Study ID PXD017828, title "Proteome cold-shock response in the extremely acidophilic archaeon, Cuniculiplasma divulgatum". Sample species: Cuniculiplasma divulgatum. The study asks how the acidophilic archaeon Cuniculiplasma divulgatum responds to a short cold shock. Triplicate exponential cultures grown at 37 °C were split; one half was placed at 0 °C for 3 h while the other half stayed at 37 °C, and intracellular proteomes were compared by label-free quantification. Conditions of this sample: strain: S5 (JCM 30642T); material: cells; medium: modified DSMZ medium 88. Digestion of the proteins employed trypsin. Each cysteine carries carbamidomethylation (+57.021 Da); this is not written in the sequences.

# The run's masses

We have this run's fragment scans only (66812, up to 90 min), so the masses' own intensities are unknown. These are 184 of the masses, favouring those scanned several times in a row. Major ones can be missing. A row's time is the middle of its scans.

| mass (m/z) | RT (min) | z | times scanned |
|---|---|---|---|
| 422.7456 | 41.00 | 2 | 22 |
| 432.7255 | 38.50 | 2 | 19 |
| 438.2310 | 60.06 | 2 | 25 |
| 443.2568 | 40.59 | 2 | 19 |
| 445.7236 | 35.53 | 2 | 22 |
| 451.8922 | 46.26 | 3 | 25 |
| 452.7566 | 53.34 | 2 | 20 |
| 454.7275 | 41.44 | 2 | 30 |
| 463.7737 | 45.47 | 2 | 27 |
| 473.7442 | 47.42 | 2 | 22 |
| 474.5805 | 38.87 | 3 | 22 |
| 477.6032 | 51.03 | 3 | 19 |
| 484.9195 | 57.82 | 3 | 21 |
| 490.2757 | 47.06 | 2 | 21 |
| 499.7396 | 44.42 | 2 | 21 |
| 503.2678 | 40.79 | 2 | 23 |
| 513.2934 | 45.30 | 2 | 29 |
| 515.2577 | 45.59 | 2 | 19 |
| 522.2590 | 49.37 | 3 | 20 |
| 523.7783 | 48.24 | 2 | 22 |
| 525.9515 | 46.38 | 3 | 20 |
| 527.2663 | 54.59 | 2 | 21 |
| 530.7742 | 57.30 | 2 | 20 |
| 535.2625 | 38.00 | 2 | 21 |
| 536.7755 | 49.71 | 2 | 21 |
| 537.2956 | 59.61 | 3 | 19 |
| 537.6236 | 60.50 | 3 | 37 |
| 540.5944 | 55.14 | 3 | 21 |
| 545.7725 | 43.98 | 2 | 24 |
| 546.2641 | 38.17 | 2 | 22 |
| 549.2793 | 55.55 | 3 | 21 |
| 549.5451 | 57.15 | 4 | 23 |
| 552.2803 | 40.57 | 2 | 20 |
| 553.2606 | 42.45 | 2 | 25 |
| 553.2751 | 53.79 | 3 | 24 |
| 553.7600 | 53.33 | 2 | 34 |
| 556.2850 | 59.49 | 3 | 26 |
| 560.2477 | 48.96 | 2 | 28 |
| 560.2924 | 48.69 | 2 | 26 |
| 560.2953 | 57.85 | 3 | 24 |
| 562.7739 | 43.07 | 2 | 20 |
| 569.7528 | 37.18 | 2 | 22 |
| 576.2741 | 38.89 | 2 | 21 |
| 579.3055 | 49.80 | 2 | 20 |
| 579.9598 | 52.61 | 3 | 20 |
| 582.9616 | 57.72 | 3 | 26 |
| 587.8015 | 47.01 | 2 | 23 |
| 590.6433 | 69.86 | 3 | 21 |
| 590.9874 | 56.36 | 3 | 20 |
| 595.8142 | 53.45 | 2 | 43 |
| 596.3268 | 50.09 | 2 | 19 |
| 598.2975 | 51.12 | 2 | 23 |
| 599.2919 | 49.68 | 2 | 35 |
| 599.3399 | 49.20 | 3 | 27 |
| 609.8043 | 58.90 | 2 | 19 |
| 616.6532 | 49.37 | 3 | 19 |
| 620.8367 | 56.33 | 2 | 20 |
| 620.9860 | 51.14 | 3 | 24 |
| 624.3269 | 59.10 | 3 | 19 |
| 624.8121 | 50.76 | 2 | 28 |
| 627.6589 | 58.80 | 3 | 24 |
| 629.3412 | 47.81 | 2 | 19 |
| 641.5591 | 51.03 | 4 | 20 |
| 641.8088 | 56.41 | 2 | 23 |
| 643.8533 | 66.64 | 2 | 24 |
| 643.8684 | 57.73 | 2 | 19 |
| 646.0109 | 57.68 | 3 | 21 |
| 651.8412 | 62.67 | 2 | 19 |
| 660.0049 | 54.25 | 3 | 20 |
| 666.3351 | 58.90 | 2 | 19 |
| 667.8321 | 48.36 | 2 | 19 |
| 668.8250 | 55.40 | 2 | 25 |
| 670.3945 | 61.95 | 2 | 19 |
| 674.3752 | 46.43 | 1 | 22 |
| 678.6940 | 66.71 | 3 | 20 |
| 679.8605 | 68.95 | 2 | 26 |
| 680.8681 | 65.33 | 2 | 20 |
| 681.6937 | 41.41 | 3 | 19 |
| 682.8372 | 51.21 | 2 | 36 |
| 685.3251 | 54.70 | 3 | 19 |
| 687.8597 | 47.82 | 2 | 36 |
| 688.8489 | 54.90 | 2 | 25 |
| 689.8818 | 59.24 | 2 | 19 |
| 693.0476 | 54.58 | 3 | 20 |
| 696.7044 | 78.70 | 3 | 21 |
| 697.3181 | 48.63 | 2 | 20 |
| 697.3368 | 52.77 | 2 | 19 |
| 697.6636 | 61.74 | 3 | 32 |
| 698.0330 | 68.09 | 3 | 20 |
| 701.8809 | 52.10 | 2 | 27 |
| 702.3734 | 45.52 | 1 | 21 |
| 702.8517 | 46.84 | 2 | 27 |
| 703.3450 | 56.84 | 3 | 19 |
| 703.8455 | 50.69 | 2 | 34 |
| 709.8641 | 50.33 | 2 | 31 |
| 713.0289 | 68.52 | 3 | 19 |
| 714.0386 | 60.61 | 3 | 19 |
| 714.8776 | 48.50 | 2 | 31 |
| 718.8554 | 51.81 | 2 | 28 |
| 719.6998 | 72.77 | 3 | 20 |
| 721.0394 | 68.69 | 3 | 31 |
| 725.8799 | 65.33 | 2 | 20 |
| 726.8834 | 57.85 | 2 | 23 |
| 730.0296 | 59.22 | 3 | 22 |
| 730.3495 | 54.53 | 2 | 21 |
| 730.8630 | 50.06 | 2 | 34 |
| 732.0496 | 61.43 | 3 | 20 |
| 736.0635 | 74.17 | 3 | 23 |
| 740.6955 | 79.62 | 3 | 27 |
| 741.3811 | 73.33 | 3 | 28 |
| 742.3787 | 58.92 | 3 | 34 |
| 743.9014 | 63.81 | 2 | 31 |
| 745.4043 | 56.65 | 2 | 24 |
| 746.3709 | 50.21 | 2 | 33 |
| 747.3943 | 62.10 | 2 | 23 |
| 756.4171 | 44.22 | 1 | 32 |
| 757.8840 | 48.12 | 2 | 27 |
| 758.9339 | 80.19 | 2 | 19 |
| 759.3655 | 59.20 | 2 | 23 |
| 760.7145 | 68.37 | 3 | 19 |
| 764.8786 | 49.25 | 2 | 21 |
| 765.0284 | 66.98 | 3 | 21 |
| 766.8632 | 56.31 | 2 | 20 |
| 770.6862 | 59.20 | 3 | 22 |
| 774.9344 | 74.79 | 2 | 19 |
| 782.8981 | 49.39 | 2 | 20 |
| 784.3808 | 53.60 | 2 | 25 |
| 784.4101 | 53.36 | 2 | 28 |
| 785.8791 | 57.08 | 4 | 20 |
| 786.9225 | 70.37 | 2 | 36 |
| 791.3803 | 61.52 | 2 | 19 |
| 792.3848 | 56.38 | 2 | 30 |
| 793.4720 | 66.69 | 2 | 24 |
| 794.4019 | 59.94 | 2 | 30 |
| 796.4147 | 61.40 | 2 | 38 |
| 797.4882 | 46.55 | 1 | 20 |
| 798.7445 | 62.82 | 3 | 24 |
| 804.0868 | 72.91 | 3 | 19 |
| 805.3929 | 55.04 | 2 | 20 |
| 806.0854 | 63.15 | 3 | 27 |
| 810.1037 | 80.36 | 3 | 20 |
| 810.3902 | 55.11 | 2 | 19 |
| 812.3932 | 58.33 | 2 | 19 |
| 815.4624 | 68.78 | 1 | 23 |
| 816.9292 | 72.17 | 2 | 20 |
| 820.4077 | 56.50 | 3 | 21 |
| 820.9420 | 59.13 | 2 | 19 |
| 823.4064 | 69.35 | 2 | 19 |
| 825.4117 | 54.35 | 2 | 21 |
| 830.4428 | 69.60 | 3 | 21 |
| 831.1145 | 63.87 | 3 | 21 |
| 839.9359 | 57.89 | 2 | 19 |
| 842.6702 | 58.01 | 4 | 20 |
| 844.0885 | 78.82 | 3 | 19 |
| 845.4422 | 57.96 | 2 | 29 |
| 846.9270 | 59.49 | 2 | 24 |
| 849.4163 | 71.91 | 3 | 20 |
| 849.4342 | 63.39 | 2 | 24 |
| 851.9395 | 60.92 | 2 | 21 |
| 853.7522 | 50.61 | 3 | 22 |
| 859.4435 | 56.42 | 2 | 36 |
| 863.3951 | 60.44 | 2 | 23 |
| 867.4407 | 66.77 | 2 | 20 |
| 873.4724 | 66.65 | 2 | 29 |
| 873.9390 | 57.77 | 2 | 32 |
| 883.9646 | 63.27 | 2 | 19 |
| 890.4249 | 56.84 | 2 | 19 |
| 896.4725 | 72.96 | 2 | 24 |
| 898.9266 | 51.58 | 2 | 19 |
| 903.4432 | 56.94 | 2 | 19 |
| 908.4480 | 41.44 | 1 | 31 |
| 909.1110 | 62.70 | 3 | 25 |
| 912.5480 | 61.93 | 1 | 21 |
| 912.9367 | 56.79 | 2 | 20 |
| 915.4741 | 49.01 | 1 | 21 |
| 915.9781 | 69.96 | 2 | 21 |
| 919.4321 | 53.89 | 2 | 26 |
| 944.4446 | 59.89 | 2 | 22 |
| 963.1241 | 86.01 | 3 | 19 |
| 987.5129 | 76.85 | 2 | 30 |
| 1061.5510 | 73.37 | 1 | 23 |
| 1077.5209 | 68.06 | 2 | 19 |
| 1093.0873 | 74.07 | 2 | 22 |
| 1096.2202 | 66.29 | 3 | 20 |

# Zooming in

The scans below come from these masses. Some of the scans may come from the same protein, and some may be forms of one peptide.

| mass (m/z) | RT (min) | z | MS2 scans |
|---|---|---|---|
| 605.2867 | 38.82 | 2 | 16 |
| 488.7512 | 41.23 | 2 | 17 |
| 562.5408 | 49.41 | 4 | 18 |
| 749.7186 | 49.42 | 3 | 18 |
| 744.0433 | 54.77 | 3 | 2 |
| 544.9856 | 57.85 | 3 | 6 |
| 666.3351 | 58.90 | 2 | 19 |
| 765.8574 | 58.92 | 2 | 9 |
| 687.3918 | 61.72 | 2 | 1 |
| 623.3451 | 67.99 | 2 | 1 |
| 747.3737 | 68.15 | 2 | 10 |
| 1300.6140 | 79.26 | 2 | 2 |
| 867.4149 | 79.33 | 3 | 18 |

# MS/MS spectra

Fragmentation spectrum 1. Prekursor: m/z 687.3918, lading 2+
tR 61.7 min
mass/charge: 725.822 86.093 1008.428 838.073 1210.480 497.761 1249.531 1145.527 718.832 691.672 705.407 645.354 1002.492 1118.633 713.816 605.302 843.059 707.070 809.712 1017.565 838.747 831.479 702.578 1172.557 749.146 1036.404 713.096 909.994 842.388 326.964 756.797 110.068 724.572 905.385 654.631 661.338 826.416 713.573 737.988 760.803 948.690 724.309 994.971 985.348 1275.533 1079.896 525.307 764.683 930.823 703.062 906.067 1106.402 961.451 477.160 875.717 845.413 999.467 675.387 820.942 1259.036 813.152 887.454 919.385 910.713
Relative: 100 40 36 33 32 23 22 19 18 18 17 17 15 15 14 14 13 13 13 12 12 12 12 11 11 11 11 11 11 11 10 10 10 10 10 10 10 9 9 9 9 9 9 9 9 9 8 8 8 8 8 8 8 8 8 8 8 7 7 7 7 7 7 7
Interpretation: AALTSVAVMNVIGK
How sure: weak
Source protein: NAD-dependent aldehyde dehydrogenase (CPM_0623, A0A1N5TPY2), if the peptide is right
Fragment annotation: 525.307 = b6-H2O, 831.479 = y8, 1017.565 = y10, 1118.633 = y11

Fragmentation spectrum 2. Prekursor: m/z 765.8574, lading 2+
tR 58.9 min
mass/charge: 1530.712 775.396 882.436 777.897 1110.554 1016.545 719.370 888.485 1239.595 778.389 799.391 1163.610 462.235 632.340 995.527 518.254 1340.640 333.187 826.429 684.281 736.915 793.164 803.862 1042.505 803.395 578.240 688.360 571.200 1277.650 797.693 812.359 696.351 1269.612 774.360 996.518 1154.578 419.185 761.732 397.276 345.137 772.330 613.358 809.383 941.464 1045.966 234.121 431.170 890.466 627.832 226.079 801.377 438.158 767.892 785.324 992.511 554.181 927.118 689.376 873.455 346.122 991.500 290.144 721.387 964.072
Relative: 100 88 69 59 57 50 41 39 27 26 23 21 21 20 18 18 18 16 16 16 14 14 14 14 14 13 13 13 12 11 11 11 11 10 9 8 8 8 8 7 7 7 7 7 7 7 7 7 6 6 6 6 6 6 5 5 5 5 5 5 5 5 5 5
Interpretation: NFDYTTSLADDIR
How sure: strong
Source protein: Leucine--tRNA ligase (CPM_1328, A0A1N5VC40)
Fragment annotation: 234.121 = a2, 518.254 = y4, 873.455 = y8-NH3, 890.466 = y8, 991.500 = y9, 992.511 = y9 13C, 1154.578 = y10, 1269.612 = y11, 1530.712 = p

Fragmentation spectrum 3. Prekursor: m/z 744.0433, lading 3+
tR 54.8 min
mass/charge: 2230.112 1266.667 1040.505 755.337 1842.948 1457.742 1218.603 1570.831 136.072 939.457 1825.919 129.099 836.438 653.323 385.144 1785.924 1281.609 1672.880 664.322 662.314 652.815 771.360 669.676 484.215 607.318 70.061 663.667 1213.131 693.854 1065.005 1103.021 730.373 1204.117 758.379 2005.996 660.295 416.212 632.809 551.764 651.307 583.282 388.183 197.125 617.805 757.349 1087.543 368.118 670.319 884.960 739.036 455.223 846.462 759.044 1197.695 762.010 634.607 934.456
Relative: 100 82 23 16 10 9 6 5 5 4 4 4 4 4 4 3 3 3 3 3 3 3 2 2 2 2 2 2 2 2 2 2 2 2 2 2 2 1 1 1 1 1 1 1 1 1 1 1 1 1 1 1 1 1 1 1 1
Interpretation: (pyro)-QIYGNTIASERPEHVLYEK
How sure: strong
Source protein: NAD-dependent aldehyde dehydrogenase (CPM_0623, A0A1N5TPY2)
Fragment annotation: 197.125 = a2, 388.183 = b3, 660.295 = b6, 693.854 = y11++, 836.438 = y14++, 884.960 = y15-NH3++, 1457.742 = y12, 1570.831 = y13, 1785.924 = y15, 1825.919 = y16-NH3, 1842.948 = y16, 2005.996 = y17, 2230.112 = p

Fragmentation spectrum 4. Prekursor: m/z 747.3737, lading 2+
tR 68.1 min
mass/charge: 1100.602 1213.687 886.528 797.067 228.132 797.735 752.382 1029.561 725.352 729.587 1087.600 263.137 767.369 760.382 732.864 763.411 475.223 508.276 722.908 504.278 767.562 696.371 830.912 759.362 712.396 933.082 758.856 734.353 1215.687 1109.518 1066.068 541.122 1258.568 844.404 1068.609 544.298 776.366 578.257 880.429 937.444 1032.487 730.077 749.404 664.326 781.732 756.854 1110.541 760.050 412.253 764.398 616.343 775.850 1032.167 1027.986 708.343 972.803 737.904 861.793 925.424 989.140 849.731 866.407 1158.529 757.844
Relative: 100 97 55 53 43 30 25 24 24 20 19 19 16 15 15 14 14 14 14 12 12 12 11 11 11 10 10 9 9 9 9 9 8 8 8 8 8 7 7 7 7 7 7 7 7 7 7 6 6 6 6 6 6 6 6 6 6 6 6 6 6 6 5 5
Interpretation: ENYPNIFGLVN(deam)GR
How sure: very weak
Source protein: NAD-dependent aldehyde dehydrogenase (CPM_0623, A0A1N5TPY2), if the peptide is right
Fragment annotation: 544.298 = y10++, 616.343 = y6, 763.411 = y7, 1087.600 = y10

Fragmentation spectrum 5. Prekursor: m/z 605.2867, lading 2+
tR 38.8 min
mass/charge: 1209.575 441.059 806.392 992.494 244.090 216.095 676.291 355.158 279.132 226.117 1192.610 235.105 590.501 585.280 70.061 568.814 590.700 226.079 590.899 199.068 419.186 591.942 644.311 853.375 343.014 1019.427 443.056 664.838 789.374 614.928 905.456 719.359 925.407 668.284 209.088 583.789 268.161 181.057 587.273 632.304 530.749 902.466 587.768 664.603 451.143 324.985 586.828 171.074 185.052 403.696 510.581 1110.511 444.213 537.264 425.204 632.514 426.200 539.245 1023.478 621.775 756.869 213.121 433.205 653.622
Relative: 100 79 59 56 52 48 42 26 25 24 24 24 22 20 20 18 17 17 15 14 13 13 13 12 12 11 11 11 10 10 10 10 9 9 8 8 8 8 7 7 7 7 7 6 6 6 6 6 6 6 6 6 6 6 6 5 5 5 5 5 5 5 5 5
Interpretation: VSVANAENYDK
How sure: strong
Source protein: NAD-dependent aldehyde dehydrogenase (CPM_0623, A0A1N5TPY2)
Fragment annotation: 425.204 = y3, 539.245 = y4, 668.284 = y5, 853.375 = y7, 1023.478 = y9, 1110.511 = y10, 1209.575 = p

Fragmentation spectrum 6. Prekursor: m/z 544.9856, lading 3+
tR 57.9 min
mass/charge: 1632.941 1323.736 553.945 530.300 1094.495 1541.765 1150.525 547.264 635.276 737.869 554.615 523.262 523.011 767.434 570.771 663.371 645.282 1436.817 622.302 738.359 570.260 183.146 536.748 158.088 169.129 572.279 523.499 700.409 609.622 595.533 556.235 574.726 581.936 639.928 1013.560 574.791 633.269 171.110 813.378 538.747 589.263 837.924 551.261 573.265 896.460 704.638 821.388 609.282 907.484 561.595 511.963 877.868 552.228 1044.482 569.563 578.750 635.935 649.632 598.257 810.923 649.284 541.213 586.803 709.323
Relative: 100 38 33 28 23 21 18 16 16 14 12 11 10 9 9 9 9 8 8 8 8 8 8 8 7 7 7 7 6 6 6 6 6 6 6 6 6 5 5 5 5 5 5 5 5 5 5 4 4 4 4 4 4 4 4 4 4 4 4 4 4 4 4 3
Interpretation: VPLPGRPIIELTGDR
How sure: strong
Source protein: Leucine--tRNA ligase (CPM_1328, A0A1N5VC40)
Fragment annotation: 511.963 = y14+++, 700.409 = b7-NH3, 767.434 = y14++, 1013.560 = y9, 1323.736 = y12, 1436.817 = y13, 1632.941 = p

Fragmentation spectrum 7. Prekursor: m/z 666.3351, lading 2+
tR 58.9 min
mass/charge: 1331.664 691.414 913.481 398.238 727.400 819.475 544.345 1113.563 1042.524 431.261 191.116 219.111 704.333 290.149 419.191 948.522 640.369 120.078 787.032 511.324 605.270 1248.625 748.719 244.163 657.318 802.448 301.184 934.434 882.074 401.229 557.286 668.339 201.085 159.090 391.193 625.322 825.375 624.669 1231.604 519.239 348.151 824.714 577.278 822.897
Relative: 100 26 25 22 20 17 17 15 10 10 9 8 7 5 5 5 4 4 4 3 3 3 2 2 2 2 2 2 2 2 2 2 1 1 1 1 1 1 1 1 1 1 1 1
Interpretation: AFAEWSEIPGPK
How sure: very strong
Source protein: NAD-dependent aldehyde dehydrogenase (CPM_0623, A0A1N5TPY2)
Fragment annotation: 120.078 = immonium F, 159.090 = immonium W, 191.116 = a2, 219.111 = b2, 244.163 = y2, 290.149 = b3, 301.184 = y3, 398.238 = y4, 419.191 = b4, 511.324 = y5, 557.286 = y10++, 577.278 = a5, 605.270 = b5, 640.369 = y6, 657.318 = p-H2O++, 727.400 = y7, 913.481 = y8, 934.434 = b8, 1042.524 = y9, 1113.563 = y10, 1331.664 = p

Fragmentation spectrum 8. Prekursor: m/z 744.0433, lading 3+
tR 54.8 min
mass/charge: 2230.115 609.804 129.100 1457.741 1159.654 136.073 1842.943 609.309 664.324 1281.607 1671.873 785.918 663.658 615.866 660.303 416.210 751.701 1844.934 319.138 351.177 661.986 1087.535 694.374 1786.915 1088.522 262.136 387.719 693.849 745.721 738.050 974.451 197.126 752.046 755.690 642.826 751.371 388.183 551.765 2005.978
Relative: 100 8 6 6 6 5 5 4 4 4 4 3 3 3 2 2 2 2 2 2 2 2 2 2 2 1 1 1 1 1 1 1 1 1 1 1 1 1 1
Same precursor as scan 3 and at about the same time. The peaks in common include scan 3's b3, b6, y11++, y12, y16 and y17.
Interpretation: (pyro)-QIYGNTIASERPEHVLYEK
How sure: strong
Source protein: NAD-dependent aldehyde dehydrogenase (CPM_0623, A0A1N5TPY2)
Fragment annotation: 136.073 = immonium Y, 197.126 = a2, 388.183 = b3, 660.303 = b6, 693.849 = y11++, 738.050 = p-H2O+++, 785.918 = y13++, 1457.741 = y12, 1671.873 = y14, 1842.943 = y16, 2005.978 = y17, 2230.115 = p

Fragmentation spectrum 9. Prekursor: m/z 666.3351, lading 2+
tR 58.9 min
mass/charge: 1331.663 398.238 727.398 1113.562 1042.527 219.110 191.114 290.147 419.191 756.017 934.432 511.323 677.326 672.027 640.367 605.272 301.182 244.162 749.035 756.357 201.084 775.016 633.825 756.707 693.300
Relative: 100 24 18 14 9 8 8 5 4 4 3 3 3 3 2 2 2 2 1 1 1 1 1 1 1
Same precursor as scan 7 and at about the same time. Shared peaks include scan 7's y2, y3, y4, y5, y6, y7, y9 and y10.
Interpretation: AFAEWSEIPGPK
How sure: very strong
Source protein: NAD-dependent aldehyde dehydrogenase (CPM_0623, A0A1N5TPY2)
Fragment annotation: 191.114 = a2, 201.084 = int AE, 219.110 = b2, 244.162 = y2, 290.147 = b3, 301.182 = y3, 398.238 = y4, 419.191 = b4, 511.323 = y5, 605.272 = b5, 640.367 = y6, 727.398 = y7, 934.432 = b8, 1042.527 = y9, 1113.562 = y10, 1331.663 = p

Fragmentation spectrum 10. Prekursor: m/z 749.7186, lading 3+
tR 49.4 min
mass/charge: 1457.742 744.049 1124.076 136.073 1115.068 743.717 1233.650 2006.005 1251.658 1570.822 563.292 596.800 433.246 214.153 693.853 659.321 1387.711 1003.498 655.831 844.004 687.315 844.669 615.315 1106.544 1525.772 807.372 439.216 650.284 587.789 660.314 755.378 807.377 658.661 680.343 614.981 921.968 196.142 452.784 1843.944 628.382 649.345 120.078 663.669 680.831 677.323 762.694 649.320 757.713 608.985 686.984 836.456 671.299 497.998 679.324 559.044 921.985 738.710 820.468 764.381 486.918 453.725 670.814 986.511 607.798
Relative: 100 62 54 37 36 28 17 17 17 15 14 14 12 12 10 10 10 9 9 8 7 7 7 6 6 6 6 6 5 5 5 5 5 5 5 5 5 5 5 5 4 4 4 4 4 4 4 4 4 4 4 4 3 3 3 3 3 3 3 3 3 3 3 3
Against scan 3, this peptide measures about 17.03 Da heavier. Shared peaks include scan 3's y11++, y12, y13 and y17. Moved by the same mass: scan 3's b6 to 677.323.
Interpretation: QIYGNTIASERPEHVLYEK
How sure: strong
Source protein: NAD-dependent aldehyde dehydrogenase (CPM_0623, A0A1N5TPY2)
Fragment annotation: 136.073 = immonium Y, 214.153 = a2, 439.216 = y3, 614.981 = y16+++, 615.315 = y16+++ 13C, 659.321 = b6-H2O, 677.323 = b6, 693.853 = y11++, 743.717 = p-H2O+++, 744.049 = p-NH3+++, 921.968 = y16++, 986.511 = b17++, 1003.498 = y17++, 1124.076 = p++, 1457.742 = y12, 1570.822 = y13, 2006.005 = y17

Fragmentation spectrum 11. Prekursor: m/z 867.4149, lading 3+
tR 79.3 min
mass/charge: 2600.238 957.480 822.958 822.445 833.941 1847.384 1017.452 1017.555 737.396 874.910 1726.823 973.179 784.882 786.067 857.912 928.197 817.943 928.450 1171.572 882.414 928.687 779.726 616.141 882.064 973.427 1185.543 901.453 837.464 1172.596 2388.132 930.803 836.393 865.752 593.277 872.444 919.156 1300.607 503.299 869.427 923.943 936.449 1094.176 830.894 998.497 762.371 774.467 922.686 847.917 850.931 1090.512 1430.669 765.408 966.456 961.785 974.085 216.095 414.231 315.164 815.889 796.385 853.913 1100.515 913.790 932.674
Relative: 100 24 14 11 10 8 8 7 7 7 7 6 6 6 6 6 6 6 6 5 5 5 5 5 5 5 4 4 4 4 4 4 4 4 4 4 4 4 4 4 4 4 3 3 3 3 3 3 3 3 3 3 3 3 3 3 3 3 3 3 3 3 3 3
Interpretation: TNVEGQGEIQEMIDVGYYATGLGR
How sure: strong
Source protein: NAD-dependent aldehyde dehydrogenase (CPM_0623, A0A1N5TPY2)
Fragment annotation: 216.095 = b2, 315.164 = b3, 503.299 = y5, 737.396 = y7, 928.450 = b9, 957.480 = y9, 1171.572 = y11, 1185.543 = b11, 2600.238 = p

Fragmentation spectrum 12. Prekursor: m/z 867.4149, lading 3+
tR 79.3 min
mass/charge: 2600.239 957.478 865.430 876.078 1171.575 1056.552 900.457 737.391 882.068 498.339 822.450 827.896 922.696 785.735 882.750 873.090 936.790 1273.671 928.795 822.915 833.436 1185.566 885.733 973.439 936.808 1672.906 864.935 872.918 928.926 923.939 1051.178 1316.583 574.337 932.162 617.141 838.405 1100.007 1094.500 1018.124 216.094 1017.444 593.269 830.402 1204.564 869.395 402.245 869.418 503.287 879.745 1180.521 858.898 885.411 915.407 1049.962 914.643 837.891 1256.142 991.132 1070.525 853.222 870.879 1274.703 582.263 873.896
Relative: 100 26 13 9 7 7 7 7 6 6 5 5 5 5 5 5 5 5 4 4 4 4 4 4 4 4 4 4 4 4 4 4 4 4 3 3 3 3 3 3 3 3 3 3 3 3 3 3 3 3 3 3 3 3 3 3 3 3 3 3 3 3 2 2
Same precursor as scan 11 and at about the same time. Shared peaks include that scan's b2, y5, y7, y9 and y11.
Interpretation: TNVEGQGEIQEMIDVGYYATGLGR
How sure: strong
Source protein: NAD-dependent aldehyde dehydrogenase (CPM_0623, A0A1N5TPY2)
Fragment annotation: 216.094 = b2, 402.245 = y4, 503.287 = y5, 574.337 = y6, 737.391 = y7, 827.896 = y15-H2O++, 900.457 = y8, 957.478 = y9, 1056.552 = y10, 1070.525 = y20-NH3++, 1171.575 = y11, 1316.583 = b12, 2600.239 = p

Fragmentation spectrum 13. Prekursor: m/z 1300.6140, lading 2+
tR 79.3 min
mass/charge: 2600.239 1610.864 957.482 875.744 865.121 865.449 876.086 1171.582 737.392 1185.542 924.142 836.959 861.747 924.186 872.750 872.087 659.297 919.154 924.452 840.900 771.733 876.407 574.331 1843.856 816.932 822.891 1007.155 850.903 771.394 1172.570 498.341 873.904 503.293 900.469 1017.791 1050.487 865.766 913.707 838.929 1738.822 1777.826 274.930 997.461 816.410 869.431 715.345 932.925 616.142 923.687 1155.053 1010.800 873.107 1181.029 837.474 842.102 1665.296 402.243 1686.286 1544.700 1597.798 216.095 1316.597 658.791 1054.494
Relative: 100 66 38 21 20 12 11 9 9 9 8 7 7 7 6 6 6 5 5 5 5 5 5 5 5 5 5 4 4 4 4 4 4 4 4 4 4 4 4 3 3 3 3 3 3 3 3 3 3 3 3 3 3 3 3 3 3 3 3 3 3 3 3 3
Same neutral mass as scan 11, at another charge and at about the same time. Recurring here: that scan's b2, b11, y5, y7, y9 and y11.
Interpretation: TNVEGQGEIQEMIDVGYYATGLGR
How sure: very strong
Source protein: NAD-dependent aldehyde dehydrogenase (CPM_0623, A0A1N5TPY2)
Fragment annotation: 216.095 = b2, 402.243 = y4, 503.293 = y5, 574.331 = y6, 737.392 = y7, 900.469 = y8, 957.482 = y9, 1050.487 = y19++, 1171.582 = y11, 1185.542 = b11, 1316.597 = b12, 1544.700 = b14, 2600.239 = p

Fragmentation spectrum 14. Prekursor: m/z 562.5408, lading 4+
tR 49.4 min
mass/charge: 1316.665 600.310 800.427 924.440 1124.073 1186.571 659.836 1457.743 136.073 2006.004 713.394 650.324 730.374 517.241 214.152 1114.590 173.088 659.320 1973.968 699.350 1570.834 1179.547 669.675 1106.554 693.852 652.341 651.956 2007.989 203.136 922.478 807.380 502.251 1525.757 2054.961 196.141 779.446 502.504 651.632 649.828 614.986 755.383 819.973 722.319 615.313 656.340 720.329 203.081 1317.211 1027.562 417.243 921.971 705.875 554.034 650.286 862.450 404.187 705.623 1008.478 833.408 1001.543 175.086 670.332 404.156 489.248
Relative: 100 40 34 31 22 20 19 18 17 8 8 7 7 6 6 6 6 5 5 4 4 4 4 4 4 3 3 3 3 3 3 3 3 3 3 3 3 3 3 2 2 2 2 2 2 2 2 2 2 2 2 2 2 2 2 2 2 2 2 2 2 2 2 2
The same neutral mass as scan 10, at another charge and at about the same time. Recurring here: scan 10's y11++, y12, y13, y16++, y16+++ and y17.
Interpretation: QIYGNTIASERPEHVLYEK
How sure: strong
Source protein: NAD-dependent aldehyde dehydrogenase (CPM_0623, A0A1N5TPY2)
Fragment annotation: 214.152 = a2, 614.986 = y16+++, 659.320 = b6-H2O, 693.852 = y11++, 730.374 = b13++, 921.971 = y16++, 922.478 = y16++ 13C, 1124.073 = p++, 1457.743 = y12, 1570.834 = y13, 2006.004 = y17

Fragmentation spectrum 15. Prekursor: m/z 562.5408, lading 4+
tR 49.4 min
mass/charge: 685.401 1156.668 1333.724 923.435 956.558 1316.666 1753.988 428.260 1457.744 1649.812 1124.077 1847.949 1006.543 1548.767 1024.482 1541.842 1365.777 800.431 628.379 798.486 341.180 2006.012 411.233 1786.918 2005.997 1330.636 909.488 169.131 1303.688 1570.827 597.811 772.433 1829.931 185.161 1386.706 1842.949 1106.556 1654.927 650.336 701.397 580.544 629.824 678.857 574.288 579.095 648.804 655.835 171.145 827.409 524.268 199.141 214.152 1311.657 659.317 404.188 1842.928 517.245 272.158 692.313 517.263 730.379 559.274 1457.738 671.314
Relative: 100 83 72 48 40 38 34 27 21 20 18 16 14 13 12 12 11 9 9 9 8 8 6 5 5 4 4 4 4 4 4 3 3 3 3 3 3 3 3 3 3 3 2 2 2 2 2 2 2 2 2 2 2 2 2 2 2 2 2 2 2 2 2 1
Same precursor as scan 14 and at about the same time. Shared peaks include that scan's y12, y13 and y17.
Interpretation: QIYGNTIASERPEHVLYEK
How sure: strong
Source protein: NAD-dependent aldehyde dehydrogenase (CPM_0623, A0A1N5TPY2)
Fragment annotation: 214.152 = a2, 650.336 = y10++, 659.317 = b6-H2O, 1124.077 = p++, 1386.706 = y11, 1457.738 = y12, 1570.827 = y13, 1842.928 = y16, 2005.997 = y17

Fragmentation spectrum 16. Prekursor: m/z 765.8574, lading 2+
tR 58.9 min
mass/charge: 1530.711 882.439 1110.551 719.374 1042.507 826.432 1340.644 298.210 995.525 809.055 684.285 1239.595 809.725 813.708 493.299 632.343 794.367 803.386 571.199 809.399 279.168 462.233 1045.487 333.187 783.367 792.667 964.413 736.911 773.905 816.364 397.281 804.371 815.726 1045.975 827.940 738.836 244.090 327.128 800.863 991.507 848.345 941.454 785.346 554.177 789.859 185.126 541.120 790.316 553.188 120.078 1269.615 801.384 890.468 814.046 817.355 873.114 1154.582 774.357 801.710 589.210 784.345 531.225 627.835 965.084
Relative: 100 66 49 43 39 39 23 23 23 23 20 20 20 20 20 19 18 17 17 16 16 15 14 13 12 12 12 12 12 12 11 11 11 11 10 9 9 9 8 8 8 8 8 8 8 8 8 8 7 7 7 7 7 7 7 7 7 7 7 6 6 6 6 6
The same precursor as scan 2 and at about the same time. Recurring here: scan 2's y8, y9, y10 and y11.
Interpretation: NFDYTTSLADDIR
How sure: strong
Source protein: Leucine--tRNA ligase (CPM_1328, A0A1N5VC40)
Fragment annotation: 890.468 = y8, 991.507 = y9, 1154.582 = y10, 1269.615 = y11, 1530.711 = p

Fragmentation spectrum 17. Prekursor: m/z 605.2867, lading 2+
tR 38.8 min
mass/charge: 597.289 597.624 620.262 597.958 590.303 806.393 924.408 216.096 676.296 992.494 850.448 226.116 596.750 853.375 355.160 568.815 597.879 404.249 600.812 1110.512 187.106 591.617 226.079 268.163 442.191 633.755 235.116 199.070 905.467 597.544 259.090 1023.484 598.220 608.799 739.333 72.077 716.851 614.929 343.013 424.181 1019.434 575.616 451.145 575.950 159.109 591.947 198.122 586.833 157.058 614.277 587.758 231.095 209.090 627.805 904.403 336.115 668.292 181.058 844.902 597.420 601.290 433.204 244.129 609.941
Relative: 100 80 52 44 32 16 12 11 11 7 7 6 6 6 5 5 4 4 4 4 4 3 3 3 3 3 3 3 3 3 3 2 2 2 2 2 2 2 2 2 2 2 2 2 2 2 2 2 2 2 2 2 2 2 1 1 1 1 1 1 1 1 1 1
The same precursor as scan 5 and at about the same time. Shared peaks include scan 5's y5, y7, y9 and y10.
Interpretation: VSVANAENYDK
How sure: strong
Source protein: NAD-dependent aldehyde dehydrogenase (CPM_0623, A0A1N5TPY2)
Fragment annotation: 187.106 = b2, 244.129 = y2-H2O, 268.163 = b3-H2O, 668.292 = y5, 739.333 = y6, 853.375 = y7, 924.408 = y8, 1023.484 = y9, 1110.512 = y10

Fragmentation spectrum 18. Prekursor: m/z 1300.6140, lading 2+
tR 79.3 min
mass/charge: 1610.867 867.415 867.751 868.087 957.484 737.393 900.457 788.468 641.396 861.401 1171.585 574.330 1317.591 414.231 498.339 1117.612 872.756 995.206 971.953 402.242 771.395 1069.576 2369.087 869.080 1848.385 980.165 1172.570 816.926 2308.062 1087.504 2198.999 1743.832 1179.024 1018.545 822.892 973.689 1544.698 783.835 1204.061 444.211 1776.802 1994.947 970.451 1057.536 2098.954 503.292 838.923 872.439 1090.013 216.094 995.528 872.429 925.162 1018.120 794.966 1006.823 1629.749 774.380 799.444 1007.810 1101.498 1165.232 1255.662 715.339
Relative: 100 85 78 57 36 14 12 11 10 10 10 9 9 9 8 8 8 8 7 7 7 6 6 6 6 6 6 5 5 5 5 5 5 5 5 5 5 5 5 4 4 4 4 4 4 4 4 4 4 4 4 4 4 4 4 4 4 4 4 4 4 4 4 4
Same precursor as scan 13 and at about the same time. Shared peaks include that scan's b14, y4, y5, y6, y7, y8, y9 and y11.
Interpretation: TNVEGQGEIQEMIDVGYYATGLGR
How sure: strong
Source protein: NAD-dependent aldehyde dehydrogenase (CPM_0623, A0A1N5TPY2)
Fragment annotation: 216.094 = b2, 402.242 = y4, 444.211 = b4, 503.292 = y5, 574.330 = y6, 737.393 = y7, 900.457 = y8, 957.484 = y9, 1171.585 = y11, 1544.698 = b14, 2198.999 = b20, 2369.087 = b22

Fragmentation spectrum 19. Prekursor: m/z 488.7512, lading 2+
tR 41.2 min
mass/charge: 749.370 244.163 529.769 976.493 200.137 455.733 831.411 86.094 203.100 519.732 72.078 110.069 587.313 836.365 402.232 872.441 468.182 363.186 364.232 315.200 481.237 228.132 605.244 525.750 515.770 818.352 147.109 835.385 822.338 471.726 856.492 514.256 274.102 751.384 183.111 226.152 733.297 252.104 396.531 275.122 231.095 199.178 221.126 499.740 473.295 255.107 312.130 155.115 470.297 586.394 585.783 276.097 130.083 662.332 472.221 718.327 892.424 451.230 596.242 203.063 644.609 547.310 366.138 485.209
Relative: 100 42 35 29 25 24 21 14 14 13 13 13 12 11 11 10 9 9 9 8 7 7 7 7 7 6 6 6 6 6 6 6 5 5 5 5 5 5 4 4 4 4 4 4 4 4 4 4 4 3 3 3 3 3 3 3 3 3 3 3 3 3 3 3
Interpretation: NISDALSEK
How sure: very strong
Source protein: NAD-dependent aldehyde dehydrogenase (CPM_0623, A0A1N5TPY2)
Fragment annotation: 86.094 = immonium L/I, 130.083 = y1-NH3, 147.109 = y1, 200.137 = a2, 228.132 = b2, 274.102 = int SDA, 363.186 = y3, 547.310 = y5, 662.332 = y6, 749.370 = y7, 976.493 = p

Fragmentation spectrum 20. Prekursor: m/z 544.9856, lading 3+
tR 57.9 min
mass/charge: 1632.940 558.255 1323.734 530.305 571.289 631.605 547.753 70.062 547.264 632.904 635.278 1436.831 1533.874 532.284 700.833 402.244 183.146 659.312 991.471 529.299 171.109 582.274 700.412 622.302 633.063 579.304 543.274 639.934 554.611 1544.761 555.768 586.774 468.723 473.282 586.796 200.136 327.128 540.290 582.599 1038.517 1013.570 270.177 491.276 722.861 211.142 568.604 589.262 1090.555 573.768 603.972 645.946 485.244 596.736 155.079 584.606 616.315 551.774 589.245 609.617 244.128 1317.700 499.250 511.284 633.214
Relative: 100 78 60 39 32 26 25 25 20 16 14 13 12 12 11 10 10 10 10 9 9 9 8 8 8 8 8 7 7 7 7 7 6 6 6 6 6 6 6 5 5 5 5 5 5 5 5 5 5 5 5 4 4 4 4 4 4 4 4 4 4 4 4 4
The same precursor as scan 6 and at about the same time. Shared peaks include scan 6's y9, y12 and y13.
Interpretation: VPLPGRPIIELTGDR
How sure: strong
Source protein: Leucine--tRNA ligase (CPM_1328, A0A1N5VC40)
Fragment annotation: 700.412 = b7-NH3, 1013.570 = y9, 1323.734 = y12, 1436.831 = y13, 1533.874 = y14, 1632.940 = p

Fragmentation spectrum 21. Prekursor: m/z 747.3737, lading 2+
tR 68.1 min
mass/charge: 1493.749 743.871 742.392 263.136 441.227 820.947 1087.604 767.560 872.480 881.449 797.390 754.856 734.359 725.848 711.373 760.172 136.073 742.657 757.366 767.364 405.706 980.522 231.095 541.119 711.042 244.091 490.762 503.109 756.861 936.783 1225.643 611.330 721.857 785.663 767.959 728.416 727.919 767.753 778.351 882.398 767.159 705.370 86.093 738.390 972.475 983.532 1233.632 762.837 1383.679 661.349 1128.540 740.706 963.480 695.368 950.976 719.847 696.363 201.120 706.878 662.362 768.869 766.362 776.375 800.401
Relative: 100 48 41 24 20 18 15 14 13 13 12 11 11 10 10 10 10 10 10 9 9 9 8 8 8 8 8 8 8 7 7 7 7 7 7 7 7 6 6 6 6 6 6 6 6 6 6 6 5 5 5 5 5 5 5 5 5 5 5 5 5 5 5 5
Interpretation: none found

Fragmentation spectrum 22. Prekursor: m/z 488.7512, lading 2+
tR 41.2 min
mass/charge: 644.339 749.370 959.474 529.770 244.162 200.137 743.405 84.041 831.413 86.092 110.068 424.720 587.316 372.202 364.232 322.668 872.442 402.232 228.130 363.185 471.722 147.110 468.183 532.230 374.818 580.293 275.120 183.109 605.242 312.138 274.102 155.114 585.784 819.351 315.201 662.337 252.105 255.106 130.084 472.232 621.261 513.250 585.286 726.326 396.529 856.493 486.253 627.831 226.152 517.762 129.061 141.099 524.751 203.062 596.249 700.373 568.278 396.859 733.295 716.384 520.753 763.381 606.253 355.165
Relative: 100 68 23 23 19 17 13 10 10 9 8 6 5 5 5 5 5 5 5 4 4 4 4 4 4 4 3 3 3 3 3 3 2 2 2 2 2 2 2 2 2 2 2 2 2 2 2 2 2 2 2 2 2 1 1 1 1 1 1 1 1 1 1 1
The same precursor as scan 19 and at about the same time. Shared peaks include scan 19's b2, y3, y6 and y7.
Interpretation: NISDALSEK
How sure: strong
Source protein: NAD-dependent aldehyde dehydrogenase (CPM_0623, A0A1N5TPY2)
Fragment annotation: 200.137 = a2, 228.130 = b2, 274.102 = int SDA, 322.668 = y6-H2O++, 363.185 = y3, 662.337 = y6, 749.370 = y7

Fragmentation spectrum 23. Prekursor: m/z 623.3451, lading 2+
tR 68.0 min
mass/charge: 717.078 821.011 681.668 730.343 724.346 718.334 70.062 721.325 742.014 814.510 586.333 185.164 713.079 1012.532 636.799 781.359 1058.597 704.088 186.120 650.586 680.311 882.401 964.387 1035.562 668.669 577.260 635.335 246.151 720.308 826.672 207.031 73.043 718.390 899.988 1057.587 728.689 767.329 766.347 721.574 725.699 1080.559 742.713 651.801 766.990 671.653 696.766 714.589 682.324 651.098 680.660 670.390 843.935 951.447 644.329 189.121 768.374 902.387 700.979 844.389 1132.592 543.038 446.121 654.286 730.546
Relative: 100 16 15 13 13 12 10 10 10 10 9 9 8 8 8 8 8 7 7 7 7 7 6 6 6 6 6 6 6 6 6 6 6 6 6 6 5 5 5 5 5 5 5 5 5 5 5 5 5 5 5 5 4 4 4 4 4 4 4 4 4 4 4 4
Interpretation: AALTSVAVMNVIG
How sure: very weak
Source protein: NAD-dependent aldehyde dehydrogenase (CPM_0623, A0A1N5TPY2), if the peptide is right
Fragment annotation: 189.121 = y2, 1057.587 = b11

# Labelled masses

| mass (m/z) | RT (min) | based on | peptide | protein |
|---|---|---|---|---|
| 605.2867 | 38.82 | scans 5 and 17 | VSVANAENYDK | NAD-dependent aldehyde dehydrogenase (A0A1N5TPY2) |
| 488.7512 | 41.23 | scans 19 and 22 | NISDALSEK | NAD-dependent aldehyde dehydrogenase (A0A1N5TPY2) |
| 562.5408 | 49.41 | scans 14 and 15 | QIYGNTIASERPEHVLYEK | NAD-dependent aldehyde dehydrogenase (A0A1N5TPY2) |
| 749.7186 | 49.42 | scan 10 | QIYGNTIASERPEHVLYEK | NAD-dependent aldehyde dehydrogenase (A0A1N5TPY2) |
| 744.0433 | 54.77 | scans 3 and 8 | (pyro)-QIYGNTIASERPEHVLYEK | NAD-dependent aldehyde dehydrogenase (A0A1N5TPY2) |
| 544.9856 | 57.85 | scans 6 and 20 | VPLPGRPIIELTGDR | Leucine--tRNA ligase (A0A1N5VC40) |
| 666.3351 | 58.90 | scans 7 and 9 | AFAEWSEIPGPK | NAD-dependent aldehyde dehydrogenase (A0A1N5TPY2) |
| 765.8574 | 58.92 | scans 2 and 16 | NFDYTTSLADDIR | Leucine--tRNA ligase (A0A1N5VC40) |
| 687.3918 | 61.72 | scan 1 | AALTSVAVMNVIGK (uncertain) | NAD-dependent aldehyde dehydrogenase (A0A1N5TPY2), if the peptide is right |
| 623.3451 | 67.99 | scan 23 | AALTSVAVMNVIG (only a guess) | NAD-dependent aldehyde dehydrogenase (A0A1N5TPY2), if the peptide is right |
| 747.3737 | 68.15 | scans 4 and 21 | ENYPNIFGLVN(deam)GR (only a guess) | NAD-dependent aldehyde dehydrogenase (A0A1N5TPY2), if the peptide is right |
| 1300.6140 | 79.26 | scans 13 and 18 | TNVEGQGEIQEMIDVGYYATGLGR | NAD-dependent aldehyde dehydrogenase (A0A1N5TPY2) |
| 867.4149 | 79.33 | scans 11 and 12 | TNVEGQGEIQEMIDVGYYATGLGR | NAD-dependent aldehyde dehydrogenase (A0A1N5TPY2) |

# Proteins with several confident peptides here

- Scans 2, 6, 16 and 20: 2 peptides of Leucine--tRNA ligase (CPM_1328, A0A1N5VC40). These scans cover residues 781-793 and 883-897 of its 899 residues.
- Scans 3, 5, 7, 8, 9, 10, 11, 12, 13, 14, 15, 17, 18, 19 and 22: 5 peptides of NAD-dependent aldehyde dehydrogenase (CPM_0623, A0A1N5TPY2). These scans cover residues 52-62, 70-81, 88-96 and 111-153 of its 513 residues. Scans 1, 4 and 23 may belong here too.